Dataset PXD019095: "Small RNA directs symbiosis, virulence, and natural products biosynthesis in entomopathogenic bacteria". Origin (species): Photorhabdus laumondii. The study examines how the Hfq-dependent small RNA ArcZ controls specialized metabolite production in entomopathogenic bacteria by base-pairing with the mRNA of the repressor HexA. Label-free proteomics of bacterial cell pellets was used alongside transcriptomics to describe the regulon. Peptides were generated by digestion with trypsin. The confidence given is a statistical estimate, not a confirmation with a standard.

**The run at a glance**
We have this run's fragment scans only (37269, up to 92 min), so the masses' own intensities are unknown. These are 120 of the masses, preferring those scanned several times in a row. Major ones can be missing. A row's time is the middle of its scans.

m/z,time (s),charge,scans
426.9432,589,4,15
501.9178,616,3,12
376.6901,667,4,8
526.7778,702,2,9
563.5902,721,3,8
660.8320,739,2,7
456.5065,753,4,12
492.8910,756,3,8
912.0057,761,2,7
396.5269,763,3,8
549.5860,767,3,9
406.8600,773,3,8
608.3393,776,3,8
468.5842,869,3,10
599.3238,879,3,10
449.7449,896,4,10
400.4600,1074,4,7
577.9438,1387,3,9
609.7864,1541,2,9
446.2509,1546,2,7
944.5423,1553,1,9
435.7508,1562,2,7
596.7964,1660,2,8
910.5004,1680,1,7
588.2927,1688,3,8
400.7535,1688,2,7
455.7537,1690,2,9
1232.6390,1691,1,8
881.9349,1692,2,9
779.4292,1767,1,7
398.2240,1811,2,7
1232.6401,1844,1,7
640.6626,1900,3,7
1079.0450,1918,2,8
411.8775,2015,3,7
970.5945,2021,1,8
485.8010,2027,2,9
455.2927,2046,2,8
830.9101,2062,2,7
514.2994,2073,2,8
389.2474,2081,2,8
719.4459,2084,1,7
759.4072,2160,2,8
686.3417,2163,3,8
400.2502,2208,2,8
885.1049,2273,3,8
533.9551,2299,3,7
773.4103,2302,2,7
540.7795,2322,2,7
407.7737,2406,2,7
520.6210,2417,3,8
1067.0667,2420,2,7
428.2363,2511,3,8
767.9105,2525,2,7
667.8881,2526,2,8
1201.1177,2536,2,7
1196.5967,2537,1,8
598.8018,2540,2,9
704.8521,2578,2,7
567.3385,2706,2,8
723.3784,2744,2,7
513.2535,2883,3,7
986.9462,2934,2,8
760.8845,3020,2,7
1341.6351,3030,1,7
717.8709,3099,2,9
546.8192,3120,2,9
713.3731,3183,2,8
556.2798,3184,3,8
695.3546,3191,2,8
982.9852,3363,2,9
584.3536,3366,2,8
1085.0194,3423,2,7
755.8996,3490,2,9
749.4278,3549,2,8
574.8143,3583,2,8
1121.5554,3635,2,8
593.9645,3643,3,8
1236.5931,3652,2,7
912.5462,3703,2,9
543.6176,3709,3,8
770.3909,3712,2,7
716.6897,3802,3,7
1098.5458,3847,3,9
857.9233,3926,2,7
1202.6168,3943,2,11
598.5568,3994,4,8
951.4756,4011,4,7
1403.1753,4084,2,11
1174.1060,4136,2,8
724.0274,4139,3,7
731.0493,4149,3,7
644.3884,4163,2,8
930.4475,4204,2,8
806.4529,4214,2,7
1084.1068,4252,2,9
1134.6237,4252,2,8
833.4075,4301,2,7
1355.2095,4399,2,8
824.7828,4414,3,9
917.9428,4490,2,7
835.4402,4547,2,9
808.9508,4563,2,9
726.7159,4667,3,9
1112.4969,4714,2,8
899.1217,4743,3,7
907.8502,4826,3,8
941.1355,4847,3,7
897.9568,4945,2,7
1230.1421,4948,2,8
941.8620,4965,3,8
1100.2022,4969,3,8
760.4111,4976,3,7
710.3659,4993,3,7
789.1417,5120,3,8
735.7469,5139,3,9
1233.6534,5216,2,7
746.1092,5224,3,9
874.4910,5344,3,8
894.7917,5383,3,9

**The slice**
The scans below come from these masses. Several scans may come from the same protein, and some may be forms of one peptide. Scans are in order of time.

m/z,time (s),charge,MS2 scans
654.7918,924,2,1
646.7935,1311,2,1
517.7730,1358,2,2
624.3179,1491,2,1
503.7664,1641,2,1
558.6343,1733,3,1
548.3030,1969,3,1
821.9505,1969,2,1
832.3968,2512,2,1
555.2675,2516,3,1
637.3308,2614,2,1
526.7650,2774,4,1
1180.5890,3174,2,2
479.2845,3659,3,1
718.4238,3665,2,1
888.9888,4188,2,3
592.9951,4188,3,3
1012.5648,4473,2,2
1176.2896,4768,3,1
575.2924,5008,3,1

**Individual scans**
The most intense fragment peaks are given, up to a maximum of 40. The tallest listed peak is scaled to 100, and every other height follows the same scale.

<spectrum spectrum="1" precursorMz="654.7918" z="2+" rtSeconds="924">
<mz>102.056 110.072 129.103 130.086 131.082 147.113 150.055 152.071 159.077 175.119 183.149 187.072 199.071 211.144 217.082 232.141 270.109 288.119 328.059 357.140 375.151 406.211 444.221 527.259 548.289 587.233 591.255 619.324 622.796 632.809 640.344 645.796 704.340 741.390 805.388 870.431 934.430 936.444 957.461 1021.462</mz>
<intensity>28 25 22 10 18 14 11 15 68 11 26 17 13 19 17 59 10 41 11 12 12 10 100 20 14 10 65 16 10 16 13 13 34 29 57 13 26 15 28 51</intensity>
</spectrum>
Interpretation: TGESETIM[Oxidation]PDGR
Chance of being right: 99%
From: N-succinylglutamate 5-semialdehyde dehydrogenase (astD, Q7N2G9)
Fragment matches: E immonium = 102.056, a2 = 131.082, b2 = 159.077, y1 = 175.119, internal GE = 187.072, internal ES-H2O = 199.071, internal ES = 217.082, y2 = 232.141, b3-H2O = 270.109, b3 = 288.119, b4-H2O = 357.140, b4 = 375.151, y4 = 444.221, y5-CH4SO = 527.259, b6-H2O = 587.233, y5 = 591.255, parent-CH4SO^2+ = 622.796, y6-CH4SO = 640.344, y6 = 704.340, y7-CH4SO = 741.390, y7 = 805.388, y8-CH4SO = 870.431, y8 = 934.430, y9-CH4SO = 957.461, y9 = 1021.462

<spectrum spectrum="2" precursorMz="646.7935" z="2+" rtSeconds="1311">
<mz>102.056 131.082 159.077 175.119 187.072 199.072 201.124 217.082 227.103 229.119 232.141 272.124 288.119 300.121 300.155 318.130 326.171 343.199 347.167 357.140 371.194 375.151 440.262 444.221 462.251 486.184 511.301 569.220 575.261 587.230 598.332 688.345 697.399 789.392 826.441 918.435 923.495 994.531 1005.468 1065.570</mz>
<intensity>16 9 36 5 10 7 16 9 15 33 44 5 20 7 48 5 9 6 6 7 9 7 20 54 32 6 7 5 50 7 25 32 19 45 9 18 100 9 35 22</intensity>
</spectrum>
Relative to scan 1, the neutral mass is about 16.00 Da lighter. Shared peaks include scan 1's b2, b3, b4, y1, y2 and y4. Shifted by that mass: that scan's y5 to 575.261, y6 to 688.345, y7 to 789.392, y8 to 918.435, y9 to 1005.468.
Interpretation: TGESETIMPDGR
Chance of being right: 99%
From: N-succinylglutamate 5-semialdehyde dehydrogenase (astD, Q7N2G9)
Fragment matches: E immonium = 102.056, a2 = 131.082, b2 = 159.077, y1 = 175.119, internal GE = 187.072, internal ES-H2O = 199.072, internal ES = 217.082, y2 = 232.141, b3 = 288.119, internal SET-H2O = 300.121, internal SET = 318.130, y3 = 347.167, b4-H2O = 357.140, b4 = 375.151, y4 = 444.221, b5-H2O = 486.184, y5 = 575.261, b6-H2O = 587.230, y6 = 688.345, y7 = 789.392, y8 = 918.435, y9 = 1005.468
Looks chimeric with: VEAAPEVSAPPAR, charge 2, m/z 647.34; its peaks: b2 = 229.119, b3 = 300.155, b4 = 371.194, y4 = 440.262, y5 = 511.301, y6 = 598.332, y7 = 697.399, y8 = 826.441, y9 = 923.495, y10 = 994.531, y11 = 1065.570

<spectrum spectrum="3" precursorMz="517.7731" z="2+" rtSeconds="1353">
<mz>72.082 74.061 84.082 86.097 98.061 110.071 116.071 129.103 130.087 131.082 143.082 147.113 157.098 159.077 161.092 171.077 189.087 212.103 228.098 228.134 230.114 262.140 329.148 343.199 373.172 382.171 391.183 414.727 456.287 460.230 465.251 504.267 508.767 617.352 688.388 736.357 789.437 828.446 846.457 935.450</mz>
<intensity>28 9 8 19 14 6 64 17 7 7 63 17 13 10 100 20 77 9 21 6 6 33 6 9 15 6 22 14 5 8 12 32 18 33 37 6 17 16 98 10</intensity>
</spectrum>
Interpretation: STGTALLEDK
Chance of being right: 99%
From: N-succinylglutamate 5-semialdehyde dehydrogenase (astD, Q7N2G9)
Fragment matches: T immonium = 74.061, K-NH3 immonium = 84.082, L/I immonium = 86.097, y1-H2O = 129.103, y1-NH3 = 130.087, internal TG-CO = 131.082, y1 = 147.113, internal TG = 159.077, a2 = 161.092, b2-H2O = 171.077, b2 = 189.087, internal GTA-H2O = 212.103, b3-H2O = 228.098, internal GTA = 230.114, y2 = 262.140, b4-H2O = 329.148, internal GTAL = 343.199, y3-H2O = 373.172, y3 = 391.183, y8-H2O^2+ = 414.727, y9-H2O^2+ = 465.251, y4 = 504.267, parent-H2O^2+ = 508.767, y5 = 617.352, y6 = 688.388, y7 = 789.437, y8-H2O = 828.446, y8 = 846.457

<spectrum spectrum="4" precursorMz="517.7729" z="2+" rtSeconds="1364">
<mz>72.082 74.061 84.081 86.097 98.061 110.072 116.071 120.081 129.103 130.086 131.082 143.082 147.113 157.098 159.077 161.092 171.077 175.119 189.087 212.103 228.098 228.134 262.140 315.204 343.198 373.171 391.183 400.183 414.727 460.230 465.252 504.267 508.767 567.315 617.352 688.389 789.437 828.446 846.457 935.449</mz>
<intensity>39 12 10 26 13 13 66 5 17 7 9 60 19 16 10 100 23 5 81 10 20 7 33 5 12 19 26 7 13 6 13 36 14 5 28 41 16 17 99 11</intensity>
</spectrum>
Same precursor as scan 3 and at about the same time. Recurring here: scan 3's y1, y2, y3, y4, y5, y6, y7 and y8.
Interpretation: STGTALLEDK
Chance of being right: 99%
From: N-succinylglutamate 5-semialdehyde dehydrogenase (astD, Q7N2G9)
Fragment matches: T immonium = 74.061, K-NH3 immonium = 84.081, L/I immonium = 86.097, y1-H2O = 129.103, y1-NH3 = 130.086, internal TG-CO = 131.082, y1 = 147.113, internal TG = 159.077, a2 = 161.092, b2-H2O = 171.077, b2 = 189.087, b3-H2O = 228.098, y2 = 262.140, internal GTAL = 343.198, y3-H2O = 373.171, y3 = 391.183, b5-H2O = 400.183, y8-H2O^2+ = 414.727, y9-H2O^2+ = 465.252, y4 = 504.267, parent-H2O^2+ = 508.767, y5 = 617.352, y6 = 688.389, y7 = 789.437, y8-H2O = 828.446, y8 = 846.457

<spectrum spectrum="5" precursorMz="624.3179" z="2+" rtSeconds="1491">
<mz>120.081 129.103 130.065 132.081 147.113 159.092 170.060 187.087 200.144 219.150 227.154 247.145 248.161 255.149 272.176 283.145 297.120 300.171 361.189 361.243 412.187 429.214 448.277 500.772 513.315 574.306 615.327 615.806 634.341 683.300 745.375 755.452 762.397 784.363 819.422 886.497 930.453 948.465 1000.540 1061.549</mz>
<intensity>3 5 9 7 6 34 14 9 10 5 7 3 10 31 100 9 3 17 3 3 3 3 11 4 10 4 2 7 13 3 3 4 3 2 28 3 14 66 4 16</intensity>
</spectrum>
Interpretation: WIEGQGESITK
Chance of being right: 99%
From: N-succinylglutamate 5-semialdehyde dehydrogenase (astD, Q7N2G9)
Fragment matches: y1-H2O = 129.103, y1 = 147.113, W immonium = 159.092, y2 = 248.161, a2 = 272.176, b2 = 300.171, y3 = 361.243, b3 = 429.214, y4 = 448.277, parent-NH3^2+ = 615.806, y6 = 634.341, y7-NH3 = 745.375, y7 = 762.397, y8 = 819.422, y9-H2O = 930.453, y9 = 948.465, y10 = 1061.549
Looks chimeric with: VFNMNKPGALR, charge 2, m/z 623.84; its peaks: b2 = 247.145, b3 = 361.189, y5 = 513.315, y7 = 755.452, y8 = 886.497, y9 = 1000.540

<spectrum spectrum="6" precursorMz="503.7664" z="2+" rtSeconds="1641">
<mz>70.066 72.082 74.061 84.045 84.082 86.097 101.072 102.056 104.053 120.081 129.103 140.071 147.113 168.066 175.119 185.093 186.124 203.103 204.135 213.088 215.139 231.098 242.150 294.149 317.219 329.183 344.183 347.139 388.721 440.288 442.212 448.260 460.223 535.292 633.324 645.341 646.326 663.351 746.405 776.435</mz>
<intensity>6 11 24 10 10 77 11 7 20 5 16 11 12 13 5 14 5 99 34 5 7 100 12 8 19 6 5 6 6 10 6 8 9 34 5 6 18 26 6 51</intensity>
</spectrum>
Interpretation: TEIQSMIGK
Chance of being right: 99%
From: N-succinylglutamate 5-semialdehyde dehydrogenase (astD, Q7N2G9)
Fragment matches: a1 = 74.061, E-H2O immonium = 84.045, K-NH3 immonium = 84.082, L/I immonium = 86.097, Q immonium = 101.072, E immonium = 102.056, M immonium = 104.053, y1-H2O = 129.103, y1 = 147.113, y2-H2O = 186.124, a2 = 203.103, y2 = 204.135, b2-H2O = 213.088, b2 = 231.098, internal IQ = 242.150, y3 = 317.219, internal IQS = 329.183, b3 = 344.183, internal QSM = 347.139, y7^2+ = 388.721, y4 = 448.260, internal IQSM = 460.223, y5 = 535.292, y6-H2O = 645.341, y6-NH3 = 646.326, y6 = 663.351, y7 = 776.435

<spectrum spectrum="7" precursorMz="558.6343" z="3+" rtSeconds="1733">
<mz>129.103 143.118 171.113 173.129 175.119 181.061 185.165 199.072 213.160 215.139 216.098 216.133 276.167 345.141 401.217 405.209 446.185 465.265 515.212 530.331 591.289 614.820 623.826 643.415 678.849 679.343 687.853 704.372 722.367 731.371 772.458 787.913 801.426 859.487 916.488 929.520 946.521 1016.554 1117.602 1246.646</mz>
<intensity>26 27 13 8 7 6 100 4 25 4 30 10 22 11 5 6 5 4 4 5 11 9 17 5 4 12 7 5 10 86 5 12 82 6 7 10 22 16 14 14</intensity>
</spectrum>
Interpretation: VISQETSKPLWETR
Chance of being right: 99%
From: N-succinylglutamate 5-semialdehyde dehydrogenase (astD, Q7N2G9)
Fragment matches: y1 = 175.119, a2 = 185.165, b2 = 213.160, internal SQ = 216.098, internal SK = 216.133, y2 = 276.167, internal SQE = 345.141, y6^2+ = 401.217, y3 = 405.209, internal SQET = 446.185, y7^2+ = 465.265, y4 = 591.289, y10-H2O^2+ = 614.820, y10^2+ = 623.826, y11-H2O^2+ = 678.849, y11-NH3^2+ = 679.343, y11^2+ = 687.853, y5 = 704.372, y12-H2O^2+ = 722.367, y12^2+ = 731.371, y13^2+ = 787.913, y6 = 801.426, y7 = 929.520, y8 = 1016.554, y9 = 1117.602, y10 = 1246.646

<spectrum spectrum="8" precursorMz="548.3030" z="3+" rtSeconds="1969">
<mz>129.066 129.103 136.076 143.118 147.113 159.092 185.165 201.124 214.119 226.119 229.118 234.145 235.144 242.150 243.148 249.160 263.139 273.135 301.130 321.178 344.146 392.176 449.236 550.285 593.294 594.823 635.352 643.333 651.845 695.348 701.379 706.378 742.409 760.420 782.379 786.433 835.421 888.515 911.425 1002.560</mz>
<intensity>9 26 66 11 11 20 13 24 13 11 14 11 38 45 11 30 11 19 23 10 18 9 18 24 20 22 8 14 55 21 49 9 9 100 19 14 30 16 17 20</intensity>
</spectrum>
Interpretation: AGIVNWNKPLTGASSK
Chance of being right: 99%
From: N-succinylglutamate 5-semialdehyde dehydrogenase (astD, Q7N2G9)
Fragment matches: b2 = 129.066, y1-H2O = 129.103, y1 = 147.113, W immonium = 159.092, internal VN = 214.119, y2 = 234.145, b3 = 242.150, internal NK = 243.148, internal NW-CO = 273.135, internal NW = 301.130, y3 = 321.178, y5 = 449.236, y6 = 550.285, y11^2+ = 594.823, y12-NH3^2+ = 643.333, y12^2+ = 651.845, y13^2+ = 701.379, y8-H2O = 742.409, y8 = 760.420, y15^2+ = 786.433, y9 = 888.515, y10 = 1002.560

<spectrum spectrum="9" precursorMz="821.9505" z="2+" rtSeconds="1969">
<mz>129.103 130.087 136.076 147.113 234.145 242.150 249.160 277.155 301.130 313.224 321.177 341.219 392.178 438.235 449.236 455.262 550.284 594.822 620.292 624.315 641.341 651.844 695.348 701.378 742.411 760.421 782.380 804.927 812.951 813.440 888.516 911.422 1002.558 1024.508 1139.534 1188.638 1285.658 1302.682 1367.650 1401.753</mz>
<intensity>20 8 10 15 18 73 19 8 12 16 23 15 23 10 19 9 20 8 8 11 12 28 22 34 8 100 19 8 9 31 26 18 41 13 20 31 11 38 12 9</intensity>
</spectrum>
The same neutral mass as scan 8, at another charge and at about the same time. Shared peaks include scan 8's y5, y6, y8, y9, y10, y11^2+, y12^2+ and y13^2+.
Interpretation: AGIVNWNKPLTGASSK
Chance of being right: 99%
From: N-succinylglutamate 5-semialdehyde dehydrogenase (astD, Q7N2G9)
Fragment matches: y1-H2O = 129.103, y1-NH3 = 130.087, y1 = 147.113, y2 = 234.145, b3 = 242.150, internal NW = 301.130, a4 = 313.224, y3 = 321.177, b4 = 341.219, b5-NH3 = 438.235, y5 = 449.236, b5 = 455.262, y6 = 550.284, y11^2+ = 594.822, b6-NH3 = 624.315, b6 = 641.341, y12^2+ = 651.844, y13^2+ = 701.378, y8-H2O = 742.411, y8 = 760.421, parent-H2O^2+ = 812.951, parent-NH3^2+ = 813.440, y9 = 888.516, y10 = 1002.558, y11 = 1188.638, y12-NH3 = 1285.658, y12 = 1302.682, y13 = 1401.753

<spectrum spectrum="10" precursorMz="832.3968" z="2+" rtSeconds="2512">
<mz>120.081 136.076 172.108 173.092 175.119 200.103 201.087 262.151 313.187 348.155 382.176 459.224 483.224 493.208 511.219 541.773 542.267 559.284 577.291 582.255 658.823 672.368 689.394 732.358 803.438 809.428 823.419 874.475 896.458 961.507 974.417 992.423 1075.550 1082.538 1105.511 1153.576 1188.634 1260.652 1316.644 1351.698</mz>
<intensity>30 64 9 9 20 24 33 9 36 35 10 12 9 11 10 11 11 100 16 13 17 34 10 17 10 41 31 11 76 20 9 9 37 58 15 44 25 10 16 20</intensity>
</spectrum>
Interpretation: EAFYAWSHLPASER
Chance of being right: 99%
From: N-succinylglutamate 5-semialdehyde dehydrogenase (astD, Q7N2G9)
Fragment matches: F immonium = 120.081, Y immonium = 136.076, a2 = 173.092, y1 = 175.119, b2 = 201.087, b3 = 348.155, internal AFY = 382.176, a4 = 483.224, b4-H2O = 493.208, b4 = 511.219, y9^2+ = 541.773, y9^2+ 13C = 542.267, y5 = 559.284, y10^2+ = 577.291, b5 = 582.255, y11^2+ = 658.823, y6 = 672.368, y12^2+ = 732.358, y7 = 809.428, y8 = 896.458, b8-H2O = 974.417, b8 = 992.423, y9 = 1082.538, b9 = 1105.511, y10 = 1153.576, y11 = 1316.644
Looks chimeric with: QALYLNSANSINISR, charge 2, m/z 832.44; its peaks: b2 = 200.103, y2 = 262.151, b3 = 313.187, y6 = 689.394, y7 = 803.438, y8 = 874.475, y9 = 961.507, y10 = 1075.550, y11 = 1188.634, y12 = 1351.698

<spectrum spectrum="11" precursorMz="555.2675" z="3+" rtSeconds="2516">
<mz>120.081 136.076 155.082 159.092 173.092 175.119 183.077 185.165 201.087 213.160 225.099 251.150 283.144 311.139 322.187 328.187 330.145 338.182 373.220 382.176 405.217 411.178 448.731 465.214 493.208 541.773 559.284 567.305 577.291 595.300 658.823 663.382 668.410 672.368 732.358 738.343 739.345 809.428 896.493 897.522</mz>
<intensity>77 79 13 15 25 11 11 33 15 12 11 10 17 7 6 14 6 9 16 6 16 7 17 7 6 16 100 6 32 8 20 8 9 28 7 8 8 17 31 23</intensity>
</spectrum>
Same neutral mass as scan 10, in a different charge state and at about the same time. Recurring here: that scan's y1, y5, y6, y7, y9^2+, y10^2+, y11^2+ and y12^2+.
Interpretation: EAFYAWSHLPASER
Chance of being right: 99%
From: N-succinylglutamate 5-semialdehyde dehydrogenase (astD, Q7N2G9)
Fragment matches: F immonium = 120.081, Y immonium = 136.076, W immonium = 159.092, a2 = 173.092, y1 = 175.119, b2-H2O = 183.077, b2 = 201.087, internal SH = 225.099, internal HL = 251.150, internal FY-CO = 283.144, internal FY = 311.139, b3-H2O = 330.145, internal SHL = 338.182, internal AFY = 382.176, y7^2+ = 405.217, internal WSH = 411.178, y8^2+ = 448.731, b4-H2O = 493.208, y9^2+ = 541.773, y5 = 559.284, y10^2+ = 577.291, y11^2+ = 658.823, y6 = 672.368, y12^2+ = 732.358, y7 = 809.428

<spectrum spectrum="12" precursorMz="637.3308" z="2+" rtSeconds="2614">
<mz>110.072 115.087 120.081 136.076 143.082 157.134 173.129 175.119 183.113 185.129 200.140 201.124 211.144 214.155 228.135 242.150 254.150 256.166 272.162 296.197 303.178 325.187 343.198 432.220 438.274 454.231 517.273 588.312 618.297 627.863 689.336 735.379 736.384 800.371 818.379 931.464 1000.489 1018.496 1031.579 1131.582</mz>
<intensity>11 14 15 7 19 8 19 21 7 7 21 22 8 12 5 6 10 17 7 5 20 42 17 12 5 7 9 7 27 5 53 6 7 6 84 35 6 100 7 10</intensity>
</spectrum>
Interpretation: AAISIEAWEQR
Chance of being right: 99%
From: N-succinylglutamate 5-semialdehyde dehydrogenase (astD, Q7N2G9)
Fragment matches: a2 = 115.087, b2 = 143.082, internal AI-CO = 157.134, internal IS-CO = 173.129, y1 = 175.119, internal IS-H2O = 183.113, internal AI = 185.129, internal IS = 201.124, internal AIS-H2O = 254.150, b3 = 256.166, internal AIS = 272.162, y2 = 303.178, b4-H2O = 325.187, b4 = 343.198, y3 = 432.220, b5-H2O = 438.274, y4 = 618.297, y5 = 689.336, y6-H2O = 800.371, y6 = 818.379, y7 = 931.464, y8-H2O = 1000.489, y8 = 1018.496, y9 = 1131.582

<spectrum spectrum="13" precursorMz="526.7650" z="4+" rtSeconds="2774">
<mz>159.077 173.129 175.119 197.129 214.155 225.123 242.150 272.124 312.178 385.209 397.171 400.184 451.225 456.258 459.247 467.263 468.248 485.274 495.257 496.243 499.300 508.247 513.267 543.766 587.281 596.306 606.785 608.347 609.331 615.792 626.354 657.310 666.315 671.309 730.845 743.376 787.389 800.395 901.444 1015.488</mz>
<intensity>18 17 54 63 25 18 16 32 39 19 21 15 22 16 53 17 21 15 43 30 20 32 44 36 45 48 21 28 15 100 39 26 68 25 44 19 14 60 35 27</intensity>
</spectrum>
Interpretation: QIDGVLFTGSANTGFHFHR
Chance of being right: 99%
From: N-succinylglutamate 5-semialdehyde dehydrogenase (astD, Q7N2G9)
Fragment matches: internal TG = 159.077, y1 = 175.119, a2 = 214.155, b2-NH3 = 225.123, b2 = 242.150, internal DGV = 272.124, y2 = 312.178, internal IDGV = 385.209, b4-NH3 = 397.171, y7^2+ = 451.225, y3 = 459.247, a5 = 485.274, b5-H2O = 495.257, b5-NH3 = 496.243, y8^2+ = 508.247, b5 = 513.267, y9^2+ = 543.766, y10^2+ = 587.281, y4 = 596.306, y11-H2O^2+ = 606.785, b6-H2O = 608.347, b6-NH3 = 609.331, y11^2+ = 615.792, b6 = 626.354, y12-H2O^2+ = 657.310, y12^2+ = 666.315, y13-H2O^2+ = 730.845, y5 = 743.376, y14-H2O^2+ = 787.389, y6 = 800.395, y7 = 901.444, y8 = 1015.488

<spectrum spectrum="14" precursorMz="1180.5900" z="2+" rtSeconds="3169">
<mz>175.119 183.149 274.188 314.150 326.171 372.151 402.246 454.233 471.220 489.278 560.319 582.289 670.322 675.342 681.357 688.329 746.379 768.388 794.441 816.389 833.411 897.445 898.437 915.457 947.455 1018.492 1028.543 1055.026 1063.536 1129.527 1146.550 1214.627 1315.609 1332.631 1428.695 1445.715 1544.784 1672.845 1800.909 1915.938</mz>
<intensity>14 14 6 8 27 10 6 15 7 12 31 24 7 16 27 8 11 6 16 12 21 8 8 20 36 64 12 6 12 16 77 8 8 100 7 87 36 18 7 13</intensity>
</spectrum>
Interpretation: FSPIDQQVLWQANSADASQVR
Chance of being right: 99%
From: N-succinylglutamate 5-semialdehyde dehydrogenase (astD, Q7N2G9)
Fragment matches: y1 = 175.119, y2 = 274.188, b3-H2O = 314.150, internal PID = 326.171, internal DQQ = 372.151, y3 = 402.246, internal PIDQ = 454.233, internal DQQV = 471.220, y4 = 489.278, y5 = 560.319, internal PIDQQ = 582.289, b6-H2O = 670.322, y6 = 675.342, internal PIDQQV = 681.357, b6 = 688.329, y7 = 746.379, b7 = 816.389, y8 = 833.411, b8-H2O = 897.445, b8-NH3 = 898.437, b8 = 915.457, y9 = 947.455, y10 = 1018.492, b9 = 1028.543, y19-NH3^2+ = 1055.026, y19^2+ = 1063.536, y11-NH3 = 1129.527, y11 = 1146.550, b10 = 1214.627, y12-NH3 = 1315.609, y12 = 1332.631, y13-NH3 = 1428.695, y13 = 1445.715, y14 = 1544.784, y15 = 1672.845, y17 = 1915.938

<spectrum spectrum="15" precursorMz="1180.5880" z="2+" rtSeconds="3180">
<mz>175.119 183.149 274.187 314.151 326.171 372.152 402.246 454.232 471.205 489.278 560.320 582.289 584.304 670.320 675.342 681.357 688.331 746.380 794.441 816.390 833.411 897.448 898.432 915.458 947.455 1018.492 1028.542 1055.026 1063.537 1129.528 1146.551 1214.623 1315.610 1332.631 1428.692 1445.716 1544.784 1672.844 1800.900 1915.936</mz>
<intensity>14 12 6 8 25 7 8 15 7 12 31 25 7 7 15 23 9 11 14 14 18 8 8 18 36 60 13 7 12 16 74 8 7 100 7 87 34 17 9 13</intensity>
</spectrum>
Same precursor as scan 14 and at about the same time. The peaks in common include scan 14's y10, y11, y12, y13, y14, y15, y17 and y19^2+.
Interpretation: FSPIDQQVLWQANSADASQVR
Chance of being right: 99%
From: N-succinylglutamate 5-semialdehyde dehydrogenase (astD, Q7N2G9)
Fragment matches: y1 = 175.119, y2 = 274.187, b3-H2O = 314.151, internal PID = 326.171, internal DQQ = 372.152, y3 = 402.246, internal PIDQ = 454.232, y4 = 489.278, y5 = 560.320, internal PIDQQ = 582.289, b6-H2O = 670.320, y6 = 675.342, internal PIDQQV = 681.357, b6 = 688.331, y7 = 746.380, b7 = 816.390, y8 = 833.411, b8-H2O = 897.448, b8-NH3 = 898.432, b8 = 915.458, y9 = 947.455, y10 = 1018.492, b9 = 1028.542, y19-NH3^2+ = 1055.026, y19^2+ = 1063.537, y11-NH3 = 1129.528, y11 = 1146.551, b10 = 1214.623, y12-NH3 = 1315.610, y12 = 1332.631, y13-NH3 = 1428.692, y13 = 1445.716, y14 = 1544.784, y15 = 1672.844, y17 = 1915.936

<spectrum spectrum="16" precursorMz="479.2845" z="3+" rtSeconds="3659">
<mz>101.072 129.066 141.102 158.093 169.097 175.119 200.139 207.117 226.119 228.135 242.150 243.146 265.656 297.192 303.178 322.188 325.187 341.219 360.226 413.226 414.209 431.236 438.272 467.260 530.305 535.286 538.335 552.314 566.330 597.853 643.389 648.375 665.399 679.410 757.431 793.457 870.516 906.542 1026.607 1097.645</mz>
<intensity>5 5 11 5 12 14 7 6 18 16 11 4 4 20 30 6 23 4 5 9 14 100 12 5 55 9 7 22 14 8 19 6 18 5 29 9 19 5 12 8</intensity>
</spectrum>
Interpretation: AGLPAGVLNLVQGAR
Chance of being right: 99%
From: N-succinylglutamate 5-semialdehyde dehydrogenase (astD, Q7N2G9)
Fragment matches: a2 = 101.072, b2 = 129.066, internal PA-CO = 141.102, y1-NH3 = 158.093, internal PA = 169.097, y1 = 175.119, internal LN-CO = 200.139, internal PAG = 226.119, internal LN = 228.135, b3 = 242.150, y5^2+ = 265.656, y3 = 303.178, internal PAGV = 325.187, internal LNL = 341.219, y4-H2O = 413.226, y4-NH3 = 414.209, y4 = 431.236, internal PAGVL = 438.272, b6 = 467.260, y5 = 530.305, a7 = 538.335, internal PAGVLN = 552.314, b7 = 566.330, y12^2+ = 597.853, y6 = 643.389, b8 = 679.410, y7 = 757.431, b9 = 793.457, y8 = 870.516, b10 = 906.542, y10 = 1026.607, y11 = 1097.645

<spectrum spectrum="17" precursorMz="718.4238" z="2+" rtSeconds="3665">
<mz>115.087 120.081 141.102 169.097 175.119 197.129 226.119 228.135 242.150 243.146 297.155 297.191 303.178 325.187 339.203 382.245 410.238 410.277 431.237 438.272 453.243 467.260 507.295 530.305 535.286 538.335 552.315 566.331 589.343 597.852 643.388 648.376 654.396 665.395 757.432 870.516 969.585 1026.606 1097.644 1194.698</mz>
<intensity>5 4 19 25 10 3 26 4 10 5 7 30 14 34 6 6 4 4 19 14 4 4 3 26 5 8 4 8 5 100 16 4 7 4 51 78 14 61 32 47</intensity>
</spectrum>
Same neutral mass as scan 16, at another charge and at about the same time. The peaks in common include that scan's y4, y5, y6, y7, y8, y10, y11 and y12^2+.
Interpretation: AGLPAGVLNLVQGAR
Chance of being right: 99%
From: N-succinylglutamate 5-semialdehyde dehydrogenase (astD, Q7N2G9)
Fragment matches: internal PA-CO = 141.102, internal PA = 169.097, y1 = 175.119, internal PAG = 226.119, internal LN = 228.135, b3 = 242.150, y3 = 303.178, internal PAGV = 325.187, b4 = 339.203, a5 = 382.245, b5 = 410.238, y4 = 431.237, internal PAGVL = 438.272, b6 = 467.260, y5 = 530.305, a7 = 538.335, internal PAGVLN = 552.315, b7 = 566.331, y12-NH3^2+ = 589.343, y12^2+ = 597.852, y6 = 643.388, y13^2+ = 654.396, y7 = 757.432, y8 = 870.516, y9 = 969.585, y10 = 1026.606, y11 = 1097.644, y12 = 1194.698

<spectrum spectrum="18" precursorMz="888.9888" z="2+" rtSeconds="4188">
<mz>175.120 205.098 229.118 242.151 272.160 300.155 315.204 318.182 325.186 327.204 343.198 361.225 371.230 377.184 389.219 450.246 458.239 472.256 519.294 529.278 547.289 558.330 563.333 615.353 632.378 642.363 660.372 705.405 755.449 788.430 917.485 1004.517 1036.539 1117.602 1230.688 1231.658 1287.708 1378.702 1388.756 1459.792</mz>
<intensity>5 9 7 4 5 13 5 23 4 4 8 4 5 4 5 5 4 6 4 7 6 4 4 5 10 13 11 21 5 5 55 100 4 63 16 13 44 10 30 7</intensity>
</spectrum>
Interpretation: FGLATGLISPDAALFQR
Chance of being right: 99%
From: N-succinylglutamate 5-semialdehyde dehydrogenase (astD, Q7N2G9)
Fragment matches: y1 = 175.120, b2 = 205.098, internal GLA = 242.151, internal TGL = 272.160, b3 = 318.182, internal GLAT = 343.198, a4 = 361.225, internal GLIS = 371.230, b4 = 389.219, y3 = 450.246, b5-H2O = 472.256, a6 = 519.294, b6-H2O = 529.278, b6 = 547.289, y4 = 563.333, a7 = 632.378, b7-H2O = 642.363, b7 = 660.372, y6 = 705.405, b8-H2O = 755.449, y8 = 917.485, y9 = 1004.517, y10 = 1117.602, y11 = 1230.688, y12 = 1287.708, y13 = 1388.756, y14 = 1459.792

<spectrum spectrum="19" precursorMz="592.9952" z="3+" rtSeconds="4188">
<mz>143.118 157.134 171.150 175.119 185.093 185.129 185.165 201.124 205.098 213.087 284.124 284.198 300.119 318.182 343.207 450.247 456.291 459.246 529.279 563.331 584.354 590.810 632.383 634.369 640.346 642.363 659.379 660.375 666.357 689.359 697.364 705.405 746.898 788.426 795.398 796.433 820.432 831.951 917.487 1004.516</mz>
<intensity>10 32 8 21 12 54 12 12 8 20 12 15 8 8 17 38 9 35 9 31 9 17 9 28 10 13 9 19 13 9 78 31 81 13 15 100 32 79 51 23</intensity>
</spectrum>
Same neutral mass as scan 18, at another charge and at about the same time. Shared peaks include that scan's b3, b7, y1, y3, y4, y6, y8 and y9.
Interpretation: FGLATGLISPDAALFQR
Chance of being right: 99%
From: N-succinylglutamate 5-semialdehyde dehydrogenase (astD, Q7N2G9)
Fragment matches: y1 = 175.119, b2 = 205.098, internal PDA = 284.124, internal GLI = 284.198, internal SPD = 300.119, b3 = 318.182, y3 = 450.247, y8^2+ = 459.246, b6-H2O = 529.279, y4 = 563.331, a7 = 632.383, y5 = 634.369, b7-H2O = 642.363, b7 = 660.375, y6 = 705.405, y7 = 820.432, y8 = 917.487, y9 = 1004.516

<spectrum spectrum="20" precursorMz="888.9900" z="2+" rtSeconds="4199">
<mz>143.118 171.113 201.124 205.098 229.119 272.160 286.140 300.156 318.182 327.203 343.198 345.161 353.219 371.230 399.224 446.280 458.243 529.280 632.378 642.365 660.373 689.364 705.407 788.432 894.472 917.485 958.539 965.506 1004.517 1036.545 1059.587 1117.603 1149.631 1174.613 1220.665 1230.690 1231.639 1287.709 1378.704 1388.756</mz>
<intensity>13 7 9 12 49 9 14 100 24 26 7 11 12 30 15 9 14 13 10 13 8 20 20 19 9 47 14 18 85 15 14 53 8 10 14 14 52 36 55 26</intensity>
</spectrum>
The same neutral mass as scan 19, at another charge and at about the same time. The peaks in common include scan 19's b2, b3, b7, y6, y8 and y9.
Interpretation: FGLATGLISPDAALFQR
Chance of being right: 99%
From: N-succinylglutamate 5-semialdehyde dehydrogenase (astD, Q7N2G9)
Fragment matches: b2 = 205.098, internal TGL = 272.160, b3 = 318.182, internal GLAT = 343.198, internal GLIS = 371.230, b6-H2O = 529.280, a7 = 632.378, b7-H2O = 642.365, b7 = 660.373, y6 = 705.407, y8 = 917.485, y9 = 1004.517, y10 = 1117.603, y11 = 1230.690, y12 = 1287.709, y13 = 1388.756
Looks chimeric with: IVNMVALAAVEAQTHPL, charge 2, m/z 888.99; its peaks: b3 = 327.203, b4 = 458.243, y8 = 894.472, y9 = 965.506, y10 = 1036.545, y11 = 1149.631, y12 = 1220.665

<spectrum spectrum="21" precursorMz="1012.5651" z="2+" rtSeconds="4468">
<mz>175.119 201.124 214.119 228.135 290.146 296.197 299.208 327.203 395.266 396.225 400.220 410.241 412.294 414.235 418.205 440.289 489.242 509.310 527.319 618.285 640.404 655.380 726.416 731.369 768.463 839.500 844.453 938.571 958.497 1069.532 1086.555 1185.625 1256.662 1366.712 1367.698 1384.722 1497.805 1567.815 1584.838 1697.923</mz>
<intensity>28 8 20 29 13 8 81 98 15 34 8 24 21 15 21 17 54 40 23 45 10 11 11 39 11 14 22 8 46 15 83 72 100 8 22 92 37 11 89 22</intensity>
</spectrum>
Interpretation: IGGVISLQAVQNLLEAQDR
Chance of being right: 99%
From: N-succinylglutamate 5-semialdehyde dehydrogenase (astD, Q7N2G9)
Fragment matches: y1 = 175.119, internal IS = 201.124, internal GGV = 214.119, b3 = 228.135, y2 = 290.146, a4 = 299.208, b4 = 327.203, internal SLQA = 400.220, a5 = 412.294, y3 = 418.205, b5 = 440.289, y4 = 489.242, b6-H2O = 509.310, b6 = 527.319, y5 = 618.285, b7 = 640.404, y6 = 731.369, b8 = 768.463, b9 = 839.500, y7 = 844.453, b10 = 938.571, y8 = 958.497, y9-NH3 = 1069.532, y9 = 1086.555, y10 = 1185.625, y11 = 1256.662, y12-H2O = 1366.712, y12-NH3 = 1367.698, y12 = 1384.722, y13 = 1497.805, y14-NH3 = 1567.815, y14 = 1584.838, y15 = 1697.923

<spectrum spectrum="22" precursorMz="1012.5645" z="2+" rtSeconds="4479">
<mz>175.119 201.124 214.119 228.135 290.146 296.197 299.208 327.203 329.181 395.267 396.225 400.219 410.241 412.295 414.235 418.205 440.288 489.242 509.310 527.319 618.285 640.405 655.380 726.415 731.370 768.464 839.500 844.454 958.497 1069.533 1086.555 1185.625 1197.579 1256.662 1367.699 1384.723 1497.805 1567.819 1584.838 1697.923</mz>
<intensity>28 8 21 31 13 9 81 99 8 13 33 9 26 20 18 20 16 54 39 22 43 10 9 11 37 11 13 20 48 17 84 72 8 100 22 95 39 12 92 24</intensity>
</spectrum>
The same precursor as scan 21 and at about the same time. Recurring here: scan 21's y8, y9, y10, y11, y12, y13, y14 and y15.
Interpretation: IGGVISLQAVQNLLEAQDR
Chance of being right: 99%
From: N-succinylglutamate 5-semialdehyde dehydrogenase (astD, Q7N2G9)
Fragment matches: y1 = 175.119, internal IS = 201.124, internal GGV = 214.119, b3 = 228.135, y2 = 290.146, a4 = 299.208, b4 = 327.203, internal SLQ = 329.181, internal SLQA = 400.219, a5 = 412.295, y3 = 418.205, b5 = 440.288, y4 = 489.242, b6-H2O = 509.310, b6 = 527.319, y5 = 618.285, b7 = 640.405, y6 = 731.370, b8 = 768.464, b9 = 839.500, y7 = 844.454, y8 = 958.497, y9-NH3 = 1069.533, y9 = 1086.555, y10 = 1185.625, y11 = 1256.662, y12-NH3 = 1367.699, y12 = 1384.723, y13 = 1497.805, y14-NH3 = 1567.819, y14 = 1584.838, y15 = 1697.923

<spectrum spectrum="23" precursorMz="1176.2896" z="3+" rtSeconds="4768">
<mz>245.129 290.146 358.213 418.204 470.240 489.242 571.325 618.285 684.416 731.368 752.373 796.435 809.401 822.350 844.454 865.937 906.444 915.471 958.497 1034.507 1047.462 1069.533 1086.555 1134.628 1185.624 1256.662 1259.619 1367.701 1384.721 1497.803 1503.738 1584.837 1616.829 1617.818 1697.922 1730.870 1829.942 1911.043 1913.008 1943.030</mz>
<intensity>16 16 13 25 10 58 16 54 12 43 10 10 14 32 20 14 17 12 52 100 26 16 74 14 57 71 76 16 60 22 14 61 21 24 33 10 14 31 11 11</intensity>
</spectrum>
Compared with scan 21, the neutral mass is about 1502.73 Da heavier. The peaks in common include that scan's y8, y9, y10, y11, y12, y13, y14 and y15. Shifted by that mass: that scan's b3 to 1730.870 (b16 here), b4 to 1829.942 (b17 here), b5 to 1943.030 (b18 here).
Interpretation: IVPSHWDAQPQPFIGGVISLQAVQNLLEAQDR
Chance of being right: 99%
From: N-succinylglutamate 5-semialdehyde dehydrogenase (astD, Q7N2G9)
Fragment matches: internal PF = 245.129, y2 = 290.146, internal PFI = 358.213, y3 = 418.204, internal PQPF = 470.240, y4 = 489.242, internal PFIGGV = 571.325, y5 = 618.285, y6 = 731.368, b13^2+ = 752.373, y7 = 844.454, b16^2+ = 865.937, b8 = 906.444, b17^2+ = 915.471, y8 = 958.497, b9 = 1034.507, y9-NH3 = 1069.533, y9 = 1086.555, y21^2+ = 1134.628, y10 = 1185.624, y11 = 1256.662, b11 = 1259.619, y12-NH3 = 1367.701, y12 = 1384.721, y13 = 1497.803, b13 = 1503.738, y14 = 1584.837, b14 = 1616.829, b14 13C = 1617.818, y15 = 1697.922, b16 = 1730.870, b17 = 1829.942, y18 = 1911.043, b18 = 1943.030

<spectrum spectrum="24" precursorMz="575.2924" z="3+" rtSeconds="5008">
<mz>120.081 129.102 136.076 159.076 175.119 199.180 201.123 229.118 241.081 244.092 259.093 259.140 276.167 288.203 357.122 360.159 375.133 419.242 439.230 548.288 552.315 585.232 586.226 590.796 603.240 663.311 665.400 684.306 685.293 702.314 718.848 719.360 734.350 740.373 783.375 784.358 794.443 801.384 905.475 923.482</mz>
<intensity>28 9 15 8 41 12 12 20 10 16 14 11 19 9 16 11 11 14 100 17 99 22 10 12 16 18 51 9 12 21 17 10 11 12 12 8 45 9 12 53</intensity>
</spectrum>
Interpretation: ENMLDVVEELIYTR
Chance of being right: 99%
From: TetR family transcriptional regulator (GPY51_18795, A0A6L9JNC5)
Fragment matches: Y immonium = 136.076, y1 = 175.119, internal LD-CO = 201.123, internal LD = 229.118, internal EE-H2O = 241.081, b2 = 244.092, internal EE = 259.093, y2-NH3 = 259.140, y2 = 276.167, b3-H2O = 357.122, internal MLD = 360.159, b3 = 375.133, y3 = 439.230, y4 = 552.315, b5-H2O = 585.232, b5-H2O 13C = 586.226, b5 = 603.240, y5 = 665.400, b6-H2O = 684.306, b6-NH3 = 685.293, b6 = 702.314, b7-H2O = 783.375, b7-NH3 = 784.358, y6 = 794.443, b7 = 801.384, y7-H2O = 905.475, y7 = 923.482

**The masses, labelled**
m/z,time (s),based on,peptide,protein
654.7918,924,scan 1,TGESETIM[Oxidation]PDGR,astD
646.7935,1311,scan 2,TGESETIMPDGR,astD
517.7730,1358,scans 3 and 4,STGTALLEDK,astD
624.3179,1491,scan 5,WIEGQGESITK,astD
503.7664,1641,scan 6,TEIQSMIGK,astD
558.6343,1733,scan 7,VISQETSKPLWETR,astD
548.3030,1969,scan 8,AGIVNWNKPLTGASSK,astD
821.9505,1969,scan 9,AGIVNWNKPLTGASSK,astD
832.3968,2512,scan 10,EAFYAWSHLPASER,astD
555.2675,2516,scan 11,EAFYAWSHLPASER,astD
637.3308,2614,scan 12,AAISIEAWEQR,astD
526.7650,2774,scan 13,QIDGVLFTGSANTGFHFHR,astD
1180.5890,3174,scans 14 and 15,FSPIDQQVLWQANSADASQVR,astD
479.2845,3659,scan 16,AGLPAGVLNLVQGAR,astD
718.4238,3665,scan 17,AGLPAGVLNLVQGAR,astD
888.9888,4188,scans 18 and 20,FGLATGLISPDAALFQR,astD
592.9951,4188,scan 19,FGLATGLISPDAALFQR,astD
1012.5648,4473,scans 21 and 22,IGGVISLQAVQNLLEAQDR,astD
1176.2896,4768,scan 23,IVPSHWDAQPQPFIGGVISLQAVQNLLEAQDR,astD
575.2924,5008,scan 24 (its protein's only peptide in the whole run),ENMLDVVEELIYTR,TetR family transcriptional regulator (A0A6L9JNC5) (rests on one peptide)

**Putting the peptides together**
- Scans 1, 2, 3, 4, 5, 6, 7, 8, 9, 10, 11, 12, 13, 14, 15, 16, 17, 18, 19, 20, 21, 22 and 23: 14 peptides of N-succinylglutamate 5-semialdehyde dehydrogenase (astD, Q7N2G9). These scans cover residues 12-43, 51-64, 85-130, 190-233, 308-339, 404-420 and 427-442 of its 491 residues.